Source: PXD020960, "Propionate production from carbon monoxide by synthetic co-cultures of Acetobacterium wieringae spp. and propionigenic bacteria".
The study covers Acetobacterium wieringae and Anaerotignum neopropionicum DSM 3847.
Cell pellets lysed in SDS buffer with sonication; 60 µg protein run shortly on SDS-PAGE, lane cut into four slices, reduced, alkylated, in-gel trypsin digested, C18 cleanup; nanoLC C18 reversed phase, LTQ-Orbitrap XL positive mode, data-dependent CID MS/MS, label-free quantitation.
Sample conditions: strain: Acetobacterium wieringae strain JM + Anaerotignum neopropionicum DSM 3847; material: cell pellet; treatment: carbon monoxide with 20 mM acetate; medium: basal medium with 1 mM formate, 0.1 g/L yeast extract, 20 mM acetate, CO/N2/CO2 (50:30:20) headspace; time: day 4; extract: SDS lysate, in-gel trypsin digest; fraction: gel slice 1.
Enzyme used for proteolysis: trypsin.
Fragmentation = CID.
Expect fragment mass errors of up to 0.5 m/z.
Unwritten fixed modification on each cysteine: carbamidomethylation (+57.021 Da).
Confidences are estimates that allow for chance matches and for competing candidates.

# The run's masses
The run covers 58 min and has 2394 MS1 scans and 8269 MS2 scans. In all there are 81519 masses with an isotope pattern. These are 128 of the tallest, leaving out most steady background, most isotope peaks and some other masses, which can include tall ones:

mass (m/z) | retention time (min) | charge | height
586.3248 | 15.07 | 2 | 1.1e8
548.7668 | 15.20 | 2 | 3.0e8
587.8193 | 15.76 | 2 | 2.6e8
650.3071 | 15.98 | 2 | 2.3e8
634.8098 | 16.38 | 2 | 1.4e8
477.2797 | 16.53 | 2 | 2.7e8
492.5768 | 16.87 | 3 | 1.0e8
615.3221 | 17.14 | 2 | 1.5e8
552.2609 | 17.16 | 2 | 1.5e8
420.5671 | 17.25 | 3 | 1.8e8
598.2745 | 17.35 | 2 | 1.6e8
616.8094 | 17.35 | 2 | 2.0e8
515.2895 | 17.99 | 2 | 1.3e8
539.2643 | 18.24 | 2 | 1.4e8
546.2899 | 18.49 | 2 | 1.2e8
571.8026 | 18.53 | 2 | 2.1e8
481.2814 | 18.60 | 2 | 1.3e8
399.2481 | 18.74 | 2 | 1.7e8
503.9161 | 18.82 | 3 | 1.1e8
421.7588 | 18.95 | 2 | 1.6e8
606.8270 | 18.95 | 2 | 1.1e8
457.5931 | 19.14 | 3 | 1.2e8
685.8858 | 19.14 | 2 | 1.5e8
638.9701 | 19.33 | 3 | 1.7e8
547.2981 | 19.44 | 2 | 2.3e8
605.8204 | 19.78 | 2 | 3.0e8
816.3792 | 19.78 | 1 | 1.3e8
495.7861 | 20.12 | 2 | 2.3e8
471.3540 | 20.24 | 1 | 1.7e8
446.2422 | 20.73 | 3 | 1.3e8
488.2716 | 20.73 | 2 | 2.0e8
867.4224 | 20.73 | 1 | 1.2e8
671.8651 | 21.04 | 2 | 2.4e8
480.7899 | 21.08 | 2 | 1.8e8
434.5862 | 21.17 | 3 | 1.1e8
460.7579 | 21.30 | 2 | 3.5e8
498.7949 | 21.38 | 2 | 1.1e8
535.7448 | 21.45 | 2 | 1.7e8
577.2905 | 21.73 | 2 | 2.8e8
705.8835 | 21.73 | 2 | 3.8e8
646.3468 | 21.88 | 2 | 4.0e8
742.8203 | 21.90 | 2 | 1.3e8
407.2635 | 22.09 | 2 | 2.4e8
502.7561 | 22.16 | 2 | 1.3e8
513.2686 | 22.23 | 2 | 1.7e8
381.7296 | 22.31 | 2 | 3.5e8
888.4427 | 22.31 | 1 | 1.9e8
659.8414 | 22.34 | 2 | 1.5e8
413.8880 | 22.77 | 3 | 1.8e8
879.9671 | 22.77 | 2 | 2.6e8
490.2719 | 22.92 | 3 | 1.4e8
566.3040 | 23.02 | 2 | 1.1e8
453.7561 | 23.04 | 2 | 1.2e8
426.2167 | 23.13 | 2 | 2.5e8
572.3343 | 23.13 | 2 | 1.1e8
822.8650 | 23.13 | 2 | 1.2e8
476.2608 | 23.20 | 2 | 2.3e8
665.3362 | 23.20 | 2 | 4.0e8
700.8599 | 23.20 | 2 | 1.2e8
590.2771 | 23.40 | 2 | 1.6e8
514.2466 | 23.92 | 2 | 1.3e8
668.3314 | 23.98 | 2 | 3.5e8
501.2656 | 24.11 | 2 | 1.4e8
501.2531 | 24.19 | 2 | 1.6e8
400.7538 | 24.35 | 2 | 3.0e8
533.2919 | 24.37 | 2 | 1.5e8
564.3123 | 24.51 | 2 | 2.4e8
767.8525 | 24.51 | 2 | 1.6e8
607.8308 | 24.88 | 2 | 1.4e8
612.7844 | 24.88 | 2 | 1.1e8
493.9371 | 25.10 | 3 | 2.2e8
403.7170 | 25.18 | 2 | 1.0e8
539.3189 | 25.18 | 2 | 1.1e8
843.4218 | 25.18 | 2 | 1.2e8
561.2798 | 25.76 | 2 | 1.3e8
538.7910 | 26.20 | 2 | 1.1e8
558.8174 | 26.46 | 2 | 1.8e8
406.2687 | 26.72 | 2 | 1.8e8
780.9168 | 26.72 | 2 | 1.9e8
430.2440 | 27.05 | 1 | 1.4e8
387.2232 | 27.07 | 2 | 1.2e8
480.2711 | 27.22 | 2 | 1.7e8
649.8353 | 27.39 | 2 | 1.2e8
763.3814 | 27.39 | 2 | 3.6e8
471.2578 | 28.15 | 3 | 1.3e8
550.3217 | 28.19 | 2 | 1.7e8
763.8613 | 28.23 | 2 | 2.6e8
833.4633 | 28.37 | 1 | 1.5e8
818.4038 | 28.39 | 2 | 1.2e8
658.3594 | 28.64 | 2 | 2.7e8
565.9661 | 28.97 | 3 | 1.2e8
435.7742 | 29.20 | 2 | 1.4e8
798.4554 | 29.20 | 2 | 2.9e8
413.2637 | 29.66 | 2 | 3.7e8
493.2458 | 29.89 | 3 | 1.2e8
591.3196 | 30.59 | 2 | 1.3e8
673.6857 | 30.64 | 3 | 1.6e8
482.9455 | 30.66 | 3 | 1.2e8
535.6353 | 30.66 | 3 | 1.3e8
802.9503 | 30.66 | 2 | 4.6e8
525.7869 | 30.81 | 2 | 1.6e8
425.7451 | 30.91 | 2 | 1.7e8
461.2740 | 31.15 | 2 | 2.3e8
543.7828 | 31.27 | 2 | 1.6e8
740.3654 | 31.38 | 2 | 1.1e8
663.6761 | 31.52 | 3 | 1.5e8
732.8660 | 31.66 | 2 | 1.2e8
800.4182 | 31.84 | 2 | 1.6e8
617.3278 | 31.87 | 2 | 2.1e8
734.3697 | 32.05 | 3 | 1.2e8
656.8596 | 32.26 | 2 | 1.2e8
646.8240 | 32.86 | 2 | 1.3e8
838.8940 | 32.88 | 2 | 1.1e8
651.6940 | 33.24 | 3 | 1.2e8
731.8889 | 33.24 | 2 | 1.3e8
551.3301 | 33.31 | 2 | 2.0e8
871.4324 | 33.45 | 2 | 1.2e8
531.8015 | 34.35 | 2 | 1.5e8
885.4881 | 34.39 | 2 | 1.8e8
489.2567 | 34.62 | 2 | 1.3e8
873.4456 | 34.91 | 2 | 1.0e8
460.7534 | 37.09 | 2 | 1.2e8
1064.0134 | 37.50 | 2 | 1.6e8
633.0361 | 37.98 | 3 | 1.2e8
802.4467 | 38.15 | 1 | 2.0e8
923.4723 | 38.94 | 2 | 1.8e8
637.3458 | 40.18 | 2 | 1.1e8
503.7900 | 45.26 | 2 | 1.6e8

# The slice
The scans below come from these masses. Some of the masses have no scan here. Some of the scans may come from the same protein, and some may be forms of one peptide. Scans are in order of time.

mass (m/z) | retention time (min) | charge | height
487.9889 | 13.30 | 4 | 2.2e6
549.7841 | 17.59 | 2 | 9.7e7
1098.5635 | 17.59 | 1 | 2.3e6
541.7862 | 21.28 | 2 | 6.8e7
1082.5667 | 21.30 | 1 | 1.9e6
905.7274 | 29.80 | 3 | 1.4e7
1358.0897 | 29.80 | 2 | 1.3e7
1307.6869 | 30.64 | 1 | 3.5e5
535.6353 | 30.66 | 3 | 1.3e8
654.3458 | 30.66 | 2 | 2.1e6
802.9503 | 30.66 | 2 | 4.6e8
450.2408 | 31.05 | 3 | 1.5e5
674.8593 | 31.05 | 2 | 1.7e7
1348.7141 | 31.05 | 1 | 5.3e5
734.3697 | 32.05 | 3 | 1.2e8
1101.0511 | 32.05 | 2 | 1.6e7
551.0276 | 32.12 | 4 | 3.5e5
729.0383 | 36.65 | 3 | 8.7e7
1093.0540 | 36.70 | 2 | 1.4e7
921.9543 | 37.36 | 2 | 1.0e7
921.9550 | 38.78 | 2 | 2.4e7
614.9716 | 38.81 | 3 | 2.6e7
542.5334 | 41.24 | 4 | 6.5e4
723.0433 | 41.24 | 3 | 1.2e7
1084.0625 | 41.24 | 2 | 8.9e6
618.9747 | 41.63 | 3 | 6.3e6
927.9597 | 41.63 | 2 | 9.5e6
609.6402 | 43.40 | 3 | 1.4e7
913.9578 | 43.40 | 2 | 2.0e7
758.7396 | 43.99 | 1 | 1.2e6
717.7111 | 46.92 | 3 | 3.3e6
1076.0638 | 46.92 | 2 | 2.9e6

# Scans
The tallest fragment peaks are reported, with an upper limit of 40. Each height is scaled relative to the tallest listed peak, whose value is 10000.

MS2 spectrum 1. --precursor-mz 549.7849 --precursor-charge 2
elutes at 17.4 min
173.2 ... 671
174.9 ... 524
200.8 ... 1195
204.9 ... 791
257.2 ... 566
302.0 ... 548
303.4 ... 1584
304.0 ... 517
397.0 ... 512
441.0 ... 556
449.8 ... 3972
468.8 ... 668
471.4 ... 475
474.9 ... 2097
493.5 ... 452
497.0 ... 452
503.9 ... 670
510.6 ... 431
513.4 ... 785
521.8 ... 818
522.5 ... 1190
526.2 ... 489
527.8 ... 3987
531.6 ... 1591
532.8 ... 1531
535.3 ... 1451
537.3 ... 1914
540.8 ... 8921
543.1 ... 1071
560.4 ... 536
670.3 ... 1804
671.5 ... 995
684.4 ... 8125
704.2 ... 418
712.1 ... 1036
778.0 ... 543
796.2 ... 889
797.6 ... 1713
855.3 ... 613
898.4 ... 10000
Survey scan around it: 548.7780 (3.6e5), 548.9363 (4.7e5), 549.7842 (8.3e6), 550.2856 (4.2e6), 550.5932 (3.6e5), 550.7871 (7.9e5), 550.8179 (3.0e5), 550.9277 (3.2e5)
Possible peptides: {"TVTIM(ox)YAQR": "99%"}
Fragment assignments: y7 at 898.4; p-H2O^2 at 540.8; y5 at 684.4; y7^2 at 449.8; y4 at 537.3; y6 at 797.6; y2 at 303.4; b7 at 796.2; a2 at 173.2; b3 at 302.0

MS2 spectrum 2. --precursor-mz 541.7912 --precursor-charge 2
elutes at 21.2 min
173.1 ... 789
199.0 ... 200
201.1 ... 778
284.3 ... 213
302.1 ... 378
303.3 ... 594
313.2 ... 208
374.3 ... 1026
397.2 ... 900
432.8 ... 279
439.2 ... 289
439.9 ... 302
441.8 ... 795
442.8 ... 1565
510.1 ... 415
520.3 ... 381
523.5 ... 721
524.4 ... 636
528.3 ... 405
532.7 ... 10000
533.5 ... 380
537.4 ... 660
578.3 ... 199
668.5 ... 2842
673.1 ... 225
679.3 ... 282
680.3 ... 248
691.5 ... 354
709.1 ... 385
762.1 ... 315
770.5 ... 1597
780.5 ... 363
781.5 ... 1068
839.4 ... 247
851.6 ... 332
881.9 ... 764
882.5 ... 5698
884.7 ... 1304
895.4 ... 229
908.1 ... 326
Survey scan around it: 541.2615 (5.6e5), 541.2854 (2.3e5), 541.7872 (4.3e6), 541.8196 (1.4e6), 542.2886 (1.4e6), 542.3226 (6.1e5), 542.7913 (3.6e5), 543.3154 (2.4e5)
Against scan 1, the neutral mass is about 15.99 Da lighter. Shared peaks include that scan's b3, y2 and y4. Shifted by that mass: scan 1's b7 to 780.5, y5 to 668.5, y6 to 781.5, y7 to 882.5.
Possible peptides: {"TVTIMYAQR": "90%"}
Fragment assignments: p-H2O^2 at 532.7; y7 at 882.5; y5 at 668.5; y6 at 781.5; y3 at 374.3; b4-H2O at 397.2; a2 at 173.1; b2 at 201.1; y4 at 537.4; y2 at 303.3; b5-H2O at 528.3; y4-NH3 at 520.3; b3 at 302.1; b7 at 780.5; b6-H2O at 691.5; b3-H2O at 284.3

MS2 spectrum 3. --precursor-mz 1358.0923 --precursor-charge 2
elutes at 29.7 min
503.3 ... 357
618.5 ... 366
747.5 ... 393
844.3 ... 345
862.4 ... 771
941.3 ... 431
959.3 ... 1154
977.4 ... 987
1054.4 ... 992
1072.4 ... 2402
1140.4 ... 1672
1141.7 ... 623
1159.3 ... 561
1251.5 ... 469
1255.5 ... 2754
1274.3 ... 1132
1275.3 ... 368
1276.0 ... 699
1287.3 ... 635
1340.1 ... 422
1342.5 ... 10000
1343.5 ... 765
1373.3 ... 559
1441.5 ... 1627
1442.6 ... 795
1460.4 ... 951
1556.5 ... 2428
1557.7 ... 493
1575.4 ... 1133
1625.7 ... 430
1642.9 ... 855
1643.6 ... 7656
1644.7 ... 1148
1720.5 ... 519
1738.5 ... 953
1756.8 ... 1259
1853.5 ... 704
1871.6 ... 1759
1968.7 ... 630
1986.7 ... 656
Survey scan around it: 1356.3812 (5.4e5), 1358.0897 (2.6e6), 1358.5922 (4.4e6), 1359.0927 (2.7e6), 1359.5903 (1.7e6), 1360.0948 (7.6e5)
Possible peptides: {"AAALDADTDDISDVSDYDDEDGVTVK": "99%"}
Fragment assignments: y12 at 1342.5; y15 at 1643.6; y11 at 1255.5; y14 at 1556.5; b11 at 1072.4; y17 at 1871.6; y10 at 1140.4; y13 at 1441.5; y16 at 1756.8; b10 at 959.3; y15 iso1 at 1644.7; b16 at 1575.4; b13 at 1274.3; b11-H2O at 1054.4; y9 at 977.4; b17 at 1738.5; b15 at 1460.4; y8 at 862.4; y12 iso1 at 1343.5; y18 at 1986.7; y24^2 at 1287.3; b12 at 1159.3; b14 at 1373.3; b17-H2O at 1720.5; y23^2 at 1251.5; b10-H2O at 941.3; y15-H2O at 1625.7; y7 at 747.5; b13 iso1 at 1275.3; y5 at 503.3

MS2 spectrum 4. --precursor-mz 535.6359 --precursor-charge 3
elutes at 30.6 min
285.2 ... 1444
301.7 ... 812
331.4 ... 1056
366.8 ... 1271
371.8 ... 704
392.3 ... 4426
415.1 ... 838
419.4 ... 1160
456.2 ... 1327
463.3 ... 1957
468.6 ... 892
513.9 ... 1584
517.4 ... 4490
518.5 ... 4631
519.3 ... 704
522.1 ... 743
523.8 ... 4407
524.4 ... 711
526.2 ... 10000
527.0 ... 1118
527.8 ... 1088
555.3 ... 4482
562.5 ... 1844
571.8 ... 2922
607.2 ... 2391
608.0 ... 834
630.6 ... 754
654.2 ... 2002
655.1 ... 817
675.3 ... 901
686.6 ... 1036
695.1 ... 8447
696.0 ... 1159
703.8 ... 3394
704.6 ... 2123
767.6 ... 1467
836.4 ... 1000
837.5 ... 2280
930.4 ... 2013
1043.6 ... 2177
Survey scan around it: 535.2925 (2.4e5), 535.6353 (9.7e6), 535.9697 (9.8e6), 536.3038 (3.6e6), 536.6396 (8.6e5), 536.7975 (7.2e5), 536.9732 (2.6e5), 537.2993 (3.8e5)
Possible peptides: {"VVVPVGESYLVAGSTK": "99%"}
Fragment assignments: y14-H2O^2 at 695.1; y4 at 392.3; y14^2 at 703.8; b11^2 at 571.8; b10 at 1043.6; b9 at 930.4; y13^2 at 654.2; y5 or y9^2 at 463.3; y6 at 562.5; b8 at 767.6; y7 at 675.3

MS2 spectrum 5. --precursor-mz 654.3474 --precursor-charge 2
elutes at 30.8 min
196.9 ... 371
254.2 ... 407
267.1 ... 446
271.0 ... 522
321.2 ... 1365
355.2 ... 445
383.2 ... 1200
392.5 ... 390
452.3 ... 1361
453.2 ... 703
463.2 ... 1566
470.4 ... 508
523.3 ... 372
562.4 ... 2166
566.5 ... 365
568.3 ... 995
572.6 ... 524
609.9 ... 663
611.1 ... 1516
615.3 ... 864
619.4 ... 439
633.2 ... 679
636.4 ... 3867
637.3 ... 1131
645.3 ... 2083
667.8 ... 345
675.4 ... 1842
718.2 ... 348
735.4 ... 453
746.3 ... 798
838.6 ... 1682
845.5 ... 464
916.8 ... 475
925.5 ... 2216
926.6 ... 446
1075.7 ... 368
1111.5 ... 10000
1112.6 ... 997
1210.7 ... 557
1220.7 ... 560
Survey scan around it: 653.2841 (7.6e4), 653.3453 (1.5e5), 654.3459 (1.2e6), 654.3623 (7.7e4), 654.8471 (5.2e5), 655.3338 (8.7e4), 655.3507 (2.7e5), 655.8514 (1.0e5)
Relative to scan 4, the neutral mass is about 297.21 Da lighter. The two peak together, so the shorter may have broken off the longer in the ion source. Shared peaks include that scan's y4, y6 and y7. Shifted by that mass: scan 4's b8 to 470.4 (b5 here), b9 to 633.2 (b6 here), b10 to 746.3 (b7 here).
Possible peptides: {"PVGESYLVAGSTK": "99%"}
Fragment assignments: y11 at 1111.5; y9 at 925.5; y6 at 562.4; p-H2O^2 at 645.3; y7 at 675.4; y8 at 838.6; y5 at 463.2; b5-H2O at 452.3; b4 at 383.2; y11 iso1 at 1112.6; b6-H2O at 615.3; b7 at 746.3; b6 at 633.2; y12 at 1210.7; b5 at 470.4; b8 at 845.5; y9 iso1 at 926.6; a4 at 355.2; b3 at 254.2; y4 at 392.5

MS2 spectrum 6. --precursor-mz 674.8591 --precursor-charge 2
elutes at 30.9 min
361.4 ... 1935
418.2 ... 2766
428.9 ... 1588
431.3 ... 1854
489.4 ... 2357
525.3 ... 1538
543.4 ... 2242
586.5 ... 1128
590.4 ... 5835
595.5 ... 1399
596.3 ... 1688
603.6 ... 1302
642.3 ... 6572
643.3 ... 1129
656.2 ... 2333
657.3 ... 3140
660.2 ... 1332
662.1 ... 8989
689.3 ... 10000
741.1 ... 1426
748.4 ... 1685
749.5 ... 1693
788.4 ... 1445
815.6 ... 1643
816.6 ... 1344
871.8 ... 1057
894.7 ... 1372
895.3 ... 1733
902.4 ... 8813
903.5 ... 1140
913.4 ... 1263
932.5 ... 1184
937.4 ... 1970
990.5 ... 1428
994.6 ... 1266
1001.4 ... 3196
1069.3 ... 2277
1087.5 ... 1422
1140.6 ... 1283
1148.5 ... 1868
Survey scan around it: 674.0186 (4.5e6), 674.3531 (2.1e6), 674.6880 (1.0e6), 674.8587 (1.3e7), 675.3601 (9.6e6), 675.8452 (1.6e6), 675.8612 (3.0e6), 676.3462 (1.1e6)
Possible peptides: {"EAFVNVVTAGVDK": "99%"}
Fragment assignments: y7 at 689.3; y9 at 902.4; b6-H2O at 642.3; y6 at 590.4; y10 at 1001.4; y4 at 418.2; y5 at 489.4; y3 at 361.4; y11 at 1148.5; y8 at 788.4; b11 at 1087.5; b6 at 660.2; b9-H2O at 913.4; y9 iso1 at 903.5; b6-H2O iso1 at 643.3

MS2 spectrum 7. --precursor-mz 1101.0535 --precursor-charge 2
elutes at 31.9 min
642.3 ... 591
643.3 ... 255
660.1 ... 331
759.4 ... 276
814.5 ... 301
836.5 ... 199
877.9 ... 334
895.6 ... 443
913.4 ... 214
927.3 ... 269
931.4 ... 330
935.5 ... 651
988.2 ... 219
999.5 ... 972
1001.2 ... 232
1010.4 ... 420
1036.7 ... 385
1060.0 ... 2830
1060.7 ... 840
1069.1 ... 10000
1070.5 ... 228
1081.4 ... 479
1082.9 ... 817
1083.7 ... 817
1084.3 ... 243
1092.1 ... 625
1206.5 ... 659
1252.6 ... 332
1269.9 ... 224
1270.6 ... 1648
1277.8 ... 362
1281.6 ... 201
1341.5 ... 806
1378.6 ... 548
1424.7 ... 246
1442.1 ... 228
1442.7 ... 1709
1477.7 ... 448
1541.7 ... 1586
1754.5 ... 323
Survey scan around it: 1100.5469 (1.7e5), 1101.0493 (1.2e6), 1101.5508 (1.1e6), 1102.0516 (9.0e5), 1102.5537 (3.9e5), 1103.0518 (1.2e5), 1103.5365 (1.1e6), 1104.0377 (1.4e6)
Against scan 6, this peptide measures about 852.39 Da heavier. Moved by the same mass: that scan's y4 to 1270.6 (y11 here), y5 to 1341.5 (y12 here), y6 to 1442.7 (y13 here), y7 to 1541.7 (y14 here).
Possible peptides: {"EAFVNVVTAGVDKNNM(ox)FTTK": "99%"}
Fragment assignments: y13 at 1442.7; y11 at 1270.6; y14 at 1541.7; y8 at 999.5; y12 at 1341.5; p-H2O^2 at 1092.1; b6-H2O at 642.3; y19^2 at 1036.7; y16^2 at 877.9; y11-H2O at 1252.6; b9 at 931.4; b7 at 759.4; y13-H2O at 1424.7; y18^2 at 1001.2; b11-NH3 at 1070.5; b9-H2O at 913.4

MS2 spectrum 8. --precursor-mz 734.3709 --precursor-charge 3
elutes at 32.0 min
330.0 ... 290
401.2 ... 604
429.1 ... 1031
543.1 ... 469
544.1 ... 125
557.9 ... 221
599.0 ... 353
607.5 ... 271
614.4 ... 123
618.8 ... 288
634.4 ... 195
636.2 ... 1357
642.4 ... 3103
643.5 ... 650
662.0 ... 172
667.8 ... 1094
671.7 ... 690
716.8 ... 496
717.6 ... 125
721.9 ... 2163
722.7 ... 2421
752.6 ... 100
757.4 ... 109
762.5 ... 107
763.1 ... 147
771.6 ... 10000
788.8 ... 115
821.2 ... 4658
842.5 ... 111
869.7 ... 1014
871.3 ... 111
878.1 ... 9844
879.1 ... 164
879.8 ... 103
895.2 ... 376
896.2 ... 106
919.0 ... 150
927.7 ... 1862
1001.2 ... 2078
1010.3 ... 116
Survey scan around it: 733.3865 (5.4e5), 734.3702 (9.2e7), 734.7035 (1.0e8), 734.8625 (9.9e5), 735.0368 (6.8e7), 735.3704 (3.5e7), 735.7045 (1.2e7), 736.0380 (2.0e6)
Possible peptides: {"EAFVNVVTAGVDKNNM(ox)FTTK": "99%"}
Fragment assignments: y14^2 at 771.6; y16^2 at 878.1; y15^2 at 821.2; b6-H2O at 642.4; b14^2 at 722.7; y13^2 at 721.9; y18^2 at 1001.2; y17^2 at 927.7; y11^2 at 636.2; y18^3 at 667.8; b4-H2O at 429.1; y12^2 at 671.7; b3-H2O at 330.0; y17^3 at 618.8; y10^2 at 607.5; y9^2 at 557.9

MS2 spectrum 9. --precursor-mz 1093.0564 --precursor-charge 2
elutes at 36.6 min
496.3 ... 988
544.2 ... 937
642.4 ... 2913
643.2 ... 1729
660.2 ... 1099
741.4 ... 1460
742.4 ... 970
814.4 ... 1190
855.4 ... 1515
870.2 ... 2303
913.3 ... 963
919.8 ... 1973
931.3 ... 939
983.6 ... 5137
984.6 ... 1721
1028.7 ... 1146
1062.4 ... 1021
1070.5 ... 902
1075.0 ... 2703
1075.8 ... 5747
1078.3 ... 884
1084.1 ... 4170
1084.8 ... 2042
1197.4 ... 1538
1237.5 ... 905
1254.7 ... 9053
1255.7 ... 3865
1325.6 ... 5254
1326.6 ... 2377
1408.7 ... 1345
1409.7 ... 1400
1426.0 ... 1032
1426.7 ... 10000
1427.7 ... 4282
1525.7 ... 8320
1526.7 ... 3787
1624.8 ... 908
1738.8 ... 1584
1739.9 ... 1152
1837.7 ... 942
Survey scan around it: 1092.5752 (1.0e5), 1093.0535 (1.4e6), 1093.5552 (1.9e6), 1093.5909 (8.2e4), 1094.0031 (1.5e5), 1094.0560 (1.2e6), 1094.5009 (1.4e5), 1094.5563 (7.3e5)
Relative to scan 7, this peptide measures about 15.99 Da lighter. Recurring here: scan 7's b9. Shifted by that mass: scan 7's y8 to 983.6, y11 to 1254.7, y12 to 1325.6, y13 to 1426.7, y14 to 1525.7.
Possible peptides: {"EAFVNVVTAGVDKNNMFTTK": "99%"}
Fragment assignments: y13 at 1426.7; y11 at 1254.7; y14 at 1525.7; y12 at 1325.6; y8 at 983.6; y13 iso1 at 1427.7; p-H2O^2 at 1084.1; y11 iso1 at 1255.7; y14 iso1 at 1526.7; b6-H2O at 642.4; y12 iso1 at 1326.6; y16^2 at 870.2; y17^2 at 919.8; y8 iso1 at 984.6; y16 at 1738.8; y10 at 1197.4; y7 at 855.4; y6 or b7-H2O at 741.4; y13-NH3 at 1409.7; y13-H2O at 1408.7; y16 iso1 at 1739.9; y19^2 at 1028.7; b6 at 660.2; y4 at 496.3; b9-H2O at 913.3; y17 at 1837.7; b9 at 931.3; b5-NH3 at 544.2; y15 at 1624.8; y11-NH3 at 1237.5; b11-NH3 at 1070.5

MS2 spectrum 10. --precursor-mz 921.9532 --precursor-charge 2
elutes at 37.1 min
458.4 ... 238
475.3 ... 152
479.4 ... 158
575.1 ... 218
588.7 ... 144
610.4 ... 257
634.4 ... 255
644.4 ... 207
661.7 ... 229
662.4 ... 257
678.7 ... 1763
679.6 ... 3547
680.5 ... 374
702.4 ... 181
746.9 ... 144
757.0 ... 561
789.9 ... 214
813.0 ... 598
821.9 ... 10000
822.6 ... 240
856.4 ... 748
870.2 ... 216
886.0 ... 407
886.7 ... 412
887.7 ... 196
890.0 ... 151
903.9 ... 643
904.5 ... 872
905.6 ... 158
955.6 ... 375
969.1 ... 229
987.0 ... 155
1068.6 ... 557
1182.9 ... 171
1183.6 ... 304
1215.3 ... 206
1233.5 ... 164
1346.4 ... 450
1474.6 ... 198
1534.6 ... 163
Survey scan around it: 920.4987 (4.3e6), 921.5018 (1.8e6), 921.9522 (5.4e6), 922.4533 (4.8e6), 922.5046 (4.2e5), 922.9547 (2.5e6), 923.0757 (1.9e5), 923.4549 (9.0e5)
Possible peptides: {"SIPAGAYDLVVM(ox)TSMSGK": "98%"}
Fragment assignments: y16^2 at 821.9; y8 at 856.4; y16-H2O^2 at 813.0; y9 at 955.6; y11 at 1183.6; y6 at 610.4

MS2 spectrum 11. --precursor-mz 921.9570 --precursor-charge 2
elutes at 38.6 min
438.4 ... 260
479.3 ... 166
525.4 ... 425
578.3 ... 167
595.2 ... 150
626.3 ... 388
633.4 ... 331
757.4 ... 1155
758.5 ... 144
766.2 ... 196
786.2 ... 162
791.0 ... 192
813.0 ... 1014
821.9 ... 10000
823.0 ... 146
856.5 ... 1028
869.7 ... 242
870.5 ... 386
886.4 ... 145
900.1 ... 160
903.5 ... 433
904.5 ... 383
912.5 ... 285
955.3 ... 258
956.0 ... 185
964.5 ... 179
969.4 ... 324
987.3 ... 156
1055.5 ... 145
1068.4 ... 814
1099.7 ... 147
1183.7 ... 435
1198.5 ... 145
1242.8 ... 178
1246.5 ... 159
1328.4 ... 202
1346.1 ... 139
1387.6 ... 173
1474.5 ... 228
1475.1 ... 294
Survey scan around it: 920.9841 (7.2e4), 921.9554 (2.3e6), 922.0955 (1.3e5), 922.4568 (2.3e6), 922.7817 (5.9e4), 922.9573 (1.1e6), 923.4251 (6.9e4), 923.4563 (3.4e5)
The same precursor as scan 10. A modification may sit on another residue here, which would move the fragments between the two sites. Recurring here: that scan's y8, y11 and y16^2.
Possible peptides: {"SIPAGAYDLVVMTSM(ox)SGK": "98%"}
Fragment assignments: y16^2 at 821.9; y7 or b8-H2O at 757.4; y8 at 856.5; y16-H2O^2 at 813.0; y10 at 1068.4; y11 at 1183.7; y5 at 525.4; y6 at 626.3; b9-H2O at 870.5; y4 at 438.4; y17-H2O^2 at 869.7

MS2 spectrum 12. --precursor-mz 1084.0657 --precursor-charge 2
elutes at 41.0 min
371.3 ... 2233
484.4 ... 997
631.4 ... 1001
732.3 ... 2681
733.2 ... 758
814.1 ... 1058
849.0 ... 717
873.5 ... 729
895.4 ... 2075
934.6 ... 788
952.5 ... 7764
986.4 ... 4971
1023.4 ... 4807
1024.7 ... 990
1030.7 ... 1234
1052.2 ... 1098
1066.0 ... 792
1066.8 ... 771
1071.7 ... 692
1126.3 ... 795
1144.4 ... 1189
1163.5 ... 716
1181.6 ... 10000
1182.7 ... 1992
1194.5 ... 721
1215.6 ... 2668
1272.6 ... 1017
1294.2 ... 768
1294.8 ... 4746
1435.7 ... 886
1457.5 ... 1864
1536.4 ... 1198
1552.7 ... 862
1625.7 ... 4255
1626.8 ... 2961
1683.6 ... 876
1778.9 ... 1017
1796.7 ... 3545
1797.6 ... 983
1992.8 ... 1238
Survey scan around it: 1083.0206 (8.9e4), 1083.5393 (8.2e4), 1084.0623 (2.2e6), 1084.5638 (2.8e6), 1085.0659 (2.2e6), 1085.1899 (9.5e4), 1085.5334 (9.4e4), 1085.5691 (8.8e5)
Possible peptides: {"IELDAPAYISAAGYTM(ox)LPVR": "99%"}
Fragment assignments: y11 at 1181.6; y8 at 952.5; b9 at 986.4; y9 at 1023.4; y12 at 1294.8; y15 at 1625.7; b17 at 1796.7; y15 iso1 at 1626.8; y6 at 732.3; b12 at 1215.6; y3 at 371.3; y7 at 895.4; y11 iso1 at 1182.7; y13 at 1457.5; b19 at 1992.8; b15 at 1536.4; b11 at 1144.4; b13 at 1272.6; b17-H2O at 1778.9; y5 at 631.4; y4 at 484.4; b17 iso1 at 1797.6; b14 at 1435.7; b16 at 1683.6; b11-H2O at 1126.3; y8-H2O at 934.6; y6 iso1 at 733.2; b8 at 873.5; y16^2 at 849.0; y11-H2O at 1163.5

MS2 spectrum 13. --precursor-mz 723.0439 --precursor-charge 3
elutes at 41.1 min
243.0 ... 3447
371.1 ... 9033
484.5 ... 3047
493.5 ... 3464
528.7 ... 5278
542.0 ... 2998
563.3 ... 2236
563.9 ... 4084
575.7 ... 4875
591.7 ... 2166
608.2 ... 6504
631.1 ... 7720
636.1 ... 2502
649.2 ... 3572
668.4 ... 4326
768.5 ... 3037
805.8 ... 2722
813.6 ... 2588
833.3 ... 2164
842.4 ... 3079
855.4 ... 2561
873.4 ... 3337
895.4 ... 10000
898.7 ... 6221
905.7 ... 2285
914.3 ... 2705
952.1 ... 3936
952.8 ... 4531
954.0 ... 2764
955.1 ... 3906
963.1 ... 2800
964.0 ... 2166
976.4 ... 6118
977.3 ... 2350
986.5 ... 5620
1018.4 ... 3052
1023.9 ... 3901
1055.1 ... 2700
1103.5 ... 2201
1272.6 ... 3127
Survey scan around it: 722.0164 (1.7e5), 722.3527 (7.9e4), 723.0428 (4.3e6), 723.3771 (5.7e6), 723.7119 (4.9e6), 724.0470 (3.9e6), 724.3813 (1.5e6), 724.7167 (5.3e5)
Same neutral mass as scan 12, in a different charge state and at about the same time. Recurring here: that scan's b8, b9, b13, y3, y4, y5 and y7.
Possible peptides: {"IELDAPAYISAAGYTM(ox)LPVR": "99%"}
Fragment assignments: y7 at 895.4; y3 at 371.1; y5 at 631.1; b12^2 at 608.2; b17^2 at 898.7; b9 at 986.5; b11-H2O^2 at 563.9; b2 at 243.0; b8 at 873.4; b13 at 1272.6; b16^2 at 842.4; y4 at 484.5; y18^2 at 963.1; y15^2 at 813.6; b8-H2O at 855.4; y11^2 at 591.7; b16-H2O^2 at 833.3

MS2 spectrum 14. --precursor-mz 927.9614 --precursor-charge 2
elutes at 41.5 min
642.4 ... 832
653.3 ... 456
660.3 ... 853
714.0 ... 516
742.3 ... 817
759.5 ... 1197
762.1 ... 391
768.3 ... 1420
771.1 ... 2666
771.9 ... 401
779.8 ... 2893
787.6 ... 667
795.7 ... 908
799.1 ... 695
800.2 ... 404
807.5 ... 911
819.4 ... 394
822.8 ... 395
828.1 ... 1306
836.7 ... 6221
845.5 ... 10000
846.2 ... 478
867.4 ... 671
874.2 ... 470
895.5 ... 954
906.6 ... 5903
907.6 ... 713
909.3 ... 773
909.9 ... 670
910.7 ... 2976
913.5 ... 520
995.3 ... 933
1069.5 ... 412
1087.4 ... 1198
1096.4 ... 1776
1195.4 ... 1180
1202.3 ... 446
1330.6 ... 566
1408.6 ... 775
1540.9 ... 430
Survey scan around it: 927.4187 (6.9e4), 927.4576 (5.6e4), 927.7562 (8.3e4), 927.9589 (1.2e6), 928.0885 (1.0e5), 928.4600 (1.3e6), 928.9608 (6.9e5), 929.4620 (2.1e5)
Compared with scan 9, the neutral mass is about 330.19 Da lighter. Shared peaks include that scan's b6. Moved by the same mass: that scan's y8 to 653.3 (y5 here), y10 to 867.4 (y7 here), y12 to 995.3 (y9 here), y13 to 1096.4 (y10 here), y14 to 1195.4 (y11 here).
Possible peptides: {"EAFVNVVTAGVDKNNMF": "99%"}
Fragment assignments: b16^2 at 845.5; b15^2 at 779.8; y10 at 1096.4; y6 at 768.3; y15^2 at 828.1; b11 at 1087.4; b7 at 759.5; y11 at 1195.4; y9 at 995.3; b6 at 660.3; b6-H2O at 642.4; b7-NH3 at 742.3; y13 at 1408.6; y7 at 867.4; b13 at 1330.6; b9-H2O at 913.5; y5 at 653.3; b12 at 1202.3; b11-H2O at 1069.5

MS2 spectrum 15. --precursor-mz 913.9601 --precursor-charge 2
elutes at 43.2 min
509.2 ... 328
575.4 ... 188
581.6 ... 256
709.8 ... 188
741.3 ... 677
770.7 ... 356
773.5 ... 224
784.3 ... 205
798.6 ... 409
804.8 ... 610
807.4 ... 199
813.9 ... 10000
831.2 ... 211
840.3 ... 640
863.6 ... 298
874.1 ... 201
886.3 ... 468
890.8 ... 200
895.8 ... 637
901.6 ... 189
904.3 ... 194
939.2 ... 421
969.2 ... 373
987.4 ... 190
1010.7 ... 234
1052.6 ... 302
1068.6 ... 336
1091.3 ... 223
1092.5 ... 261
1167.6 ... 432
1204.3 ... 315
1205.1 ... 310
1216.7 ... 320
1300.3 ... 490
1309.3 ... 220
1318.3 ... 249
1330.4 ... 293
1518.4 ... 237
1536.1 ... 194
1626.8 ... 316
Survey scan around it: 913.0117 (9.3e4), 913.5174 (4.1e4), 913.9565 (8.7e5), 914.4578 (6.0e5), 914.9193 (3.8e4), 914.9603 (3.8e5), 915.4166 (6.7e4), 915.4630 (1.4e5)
Against scan 10, this peptide measures about 15.99 Da lighter. Shifted by that mass, divided by the ion's charge: that scan's y8 to 840.3, y11 to 1167.6, y16^2 to 813.9.
Possible peptides: {"SIPAGAYDLVVMTSMSGK": "90%"}
Fragment assignments: y16^2 at 813.9; y7 at 741.3; y8 at 840.3; y11 at 1167.6; b11-H2O at 1068.6; y5 at 509.2; y16 at 1626.8; y10 at 1052.6; b10 at 987.4

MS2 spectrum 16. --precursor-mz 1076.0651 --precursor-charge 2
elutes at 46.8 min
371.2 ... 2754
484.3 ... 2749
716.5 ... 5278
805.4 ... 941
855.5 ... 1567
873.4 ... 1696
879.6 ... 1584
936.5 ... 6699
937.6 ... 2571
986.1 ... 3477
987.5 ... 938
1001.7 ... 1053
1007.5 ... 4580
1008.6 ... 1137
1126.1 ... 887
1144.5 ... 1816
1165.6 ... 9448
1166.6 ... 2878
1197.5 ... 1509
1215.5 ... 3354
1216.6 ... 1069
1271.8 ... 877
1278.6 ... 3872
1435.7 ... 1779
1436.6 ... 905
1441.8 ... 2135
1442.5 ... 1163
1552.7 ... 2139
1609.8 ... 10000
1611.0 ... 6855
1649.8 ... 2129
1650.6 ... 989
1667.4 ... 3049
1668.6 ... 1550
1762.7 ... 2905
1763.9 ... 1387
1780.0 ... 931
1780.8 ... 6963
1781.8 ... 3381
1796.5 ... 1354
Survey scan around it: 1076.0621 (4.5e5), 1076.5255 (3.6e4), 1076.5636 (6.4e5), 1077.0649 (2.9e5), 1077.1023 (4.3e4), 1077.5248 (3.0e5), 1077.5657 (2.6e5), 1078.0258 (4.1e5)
Against scan 13, this peptide measures about 15.99 Da lighter. The peaks in common include scan 13's b8, y3 and y4. Moved by the same mass, divided by the ion's charge: that scan's y7 to 879.6, y15^2 to 805.4.
Possible peptides: {"IELDAPAYISAAGYTMLPVR": "99%"}
Fragment assignments: y15 at 1609.8; y11 at 1165.6; b17 at 1780.8; y15 iso1 at 1611.0; y8 at 936.5; y6 at 716.5; y9 at 1007.5; y12 at 1278.6; b17 iso1 at 1781.8; b12 at 1215.5; y11 iso1 at 1166.6; y3 at 371.2; y4 at 484.3; y8 iso1 at 937.6; y13 at 1441.8; b16-H2O at 1649.8; b11 at 1144.5; b14 at 1435.7; b8 at 873.4; y7 at 879.6; b8-H2O at 855.5; y9 iso1 at 1008.6; b12 iso1 at 1216.6; b16-H2O iso1 at 1650.6; y15^2 at 805.4; b14 iso1 at 1436.6

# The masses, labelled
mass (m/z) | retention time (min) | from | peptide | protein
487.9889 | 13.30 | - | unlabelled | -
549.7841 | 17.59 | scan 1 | TVTIM(ox)YAQR | Copper amine oxidase-like N-terminal domain-containing protein (A0A136WHZ4)
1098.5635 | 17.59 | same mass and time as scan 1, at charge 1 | TVTIM(ox)YAQR | Copper amine oxidase-like N-terminal domain-containing protein (A0A136WHZ4)
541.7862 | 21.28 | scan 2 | TVTIMYAQR | Copper amine oxidase-like N-terminal domain-containing protein (A0A136WHZ4)
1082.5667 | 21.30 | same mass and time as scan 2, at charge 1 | TVTIMYAQR | Copper amine oxidase-like N-terminal domain-containing protein (A0A136WHZ4)
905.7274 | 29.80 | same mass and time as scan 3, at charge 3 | AAALDADTDDISDVSDYDDEDGVTVK | Copper amine oxidase-like N-terminal domain-containing protein (A0A136WHZ4)
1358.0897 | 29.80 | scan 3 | AAALDADTDDISDVSDYDDEDGVTVK | Copper amine oxidase-like N-terminal domain-containing protein (A0A136WHZ4)
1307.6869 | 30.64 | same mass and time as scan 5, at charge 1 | PVGESYLVAGSTK | Copper amine oxidase-like N-terminal domain-containing protein (A0A136WHZ4)
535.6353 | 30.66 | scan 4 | VVVPVGESYLVAGSTK | Copper amine oxidase-like N-terminal domain-containing protein (A0A136WHZ4)
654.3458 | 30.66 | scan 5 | PVGESYLVAGSTK | Copper amine oxidase-like N-terminal domain-containing protein (A0A136WHZ4)
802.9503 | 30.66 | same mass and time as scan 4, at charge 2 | VVVPVGESYLVAGSTK | Copper amine oxidase-like N-terminal domain-containing protein (A0A136WHZ4)
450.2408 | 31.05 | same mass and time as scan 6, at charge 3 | EAFVNVVTAGVDK | Copper amine oxidase-like N-terminal domain-containing protein (A0A136WHZ4)
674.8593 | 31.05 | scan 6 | EAFVNVVTAGVDK | Copper amine oxidase-like N-terminal domain-containing protein (A0A136WHZ4)
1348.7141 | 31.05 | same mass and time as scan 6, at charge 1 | EAFVNVVTAGVDK | Copper amine oxidase-like N-terminal domain-containing protein (A0A136WHZ4)
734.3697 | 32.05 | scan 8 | EAFVNVVTAGVDKNNM(ox)FTTK | Copper amine oxidase-like N-terminal domain-containing protein (A0A136WHZ4)
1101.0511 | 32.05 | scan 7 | EAFVNVVTAGVDKNNM(ox)FTTK | Copper amine oxidase-like N-terminal domain-containing protein (A0A136WHZ4)
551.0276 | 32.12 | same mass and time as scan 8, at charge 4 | EAFVNVVTAGVDKNNM(ox)FTTK | Copper amine oxidase-like N-terminal domain-containing protein (A0A136WHZ4)
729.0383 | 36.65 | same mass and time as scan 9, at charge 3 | EAFVNVVTAGVDKNNMFTTK | Copper amine oxidase-like N-terminal domain-containing protein (A0A136WHZ4)
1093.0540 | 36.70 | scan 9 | EAFVNVVTAGVDKNNMFTTK | Copper amine oxidase-like N-terminal domain-containing protein (A0A136WHZ4)
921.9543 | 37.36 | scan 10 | SIPAGAYDLVVM(ox)TSMSGK | Copper amine oxidase-like N-terminal domain-containing protein (A0A136WHZ4)
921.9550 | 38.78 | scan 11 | SIPAGAYDLVVMTSM(ox)SGK | Copper amine oxidase-like N-terminal domain-containing protein (A0A136WHZ4)
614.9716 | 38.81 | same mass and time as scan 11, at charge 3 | SIPAGAYDLVVMTSM(ox)SGK | Copper amine oxidase-like N-terminal domain-containing protein (A0A136WHZ4)
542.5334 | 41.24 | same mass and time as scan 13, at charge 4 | IELDAPAYISAAGYTM(ox)LPVR | Copper amine oxidase-like N-terminal domain-containing protein (A0A136WHZ4)
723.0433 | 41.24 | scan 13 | IELDAPAYISAAGYTM(ox)LPVR | Copper amine oxidase-like N-terminal domain-containing protein (A0A136WHZ4)
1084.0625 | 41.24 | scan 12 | IELDAPAYISAAGYTM(ox)LPVR | Copper amine oxidase-like N-terminal domain-containing protein (A0A136WHZ4)
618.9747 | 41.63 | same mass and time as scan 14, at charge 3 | EAFVNVVTAGVDKNNMF | Copper amine oxidase-like N-terminal domain-containing protein (A0A136WHZ4)
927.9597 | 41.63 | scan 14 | EAFVNVVTAGVDKNNMF | Copper amine oxidase-like N-terminal domain-containing protein (A0A136WHZ4)
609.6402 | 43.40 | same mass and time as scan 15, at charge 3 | SIPAGAYDLVVMTSMSGK | Copper amine oxidase-like N-terminal domain-containing protein (A0A136WHZ4)
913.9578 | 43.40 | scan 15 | SIPAGAYDLVVMTSMSGK | Copper amine oxidase-like N-terminal domain-containing protein (A0A136WHZ4)
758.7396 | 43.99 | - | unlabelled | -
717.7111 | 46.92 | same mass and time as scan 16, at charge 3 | IELDAPAYISAAGYTMLPVR | Copper amine oxidase-like N-terminal domain-containing protein (A0A136WHZ4)
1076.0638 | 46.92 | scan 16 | IELDAPAYISAAGYTMLPVR | Copper amine oxidase-like N-terminal domain-containing protein (A0A136WHZ4)

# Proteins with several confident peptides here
- Scans 1, 2, 3, 4, 5, 6, 7, 8, 9, 10, 11, 12, 13, 14, 15 and 16: 9 peptides of Copper amine oxidase-like N-terminal domain-containing protein (CLNEO_01590, A0A136WHZ4, Anaerotignum neopropionicum). These scans cover residues 608-625, 633-714 and 735-743 of its 802 residues.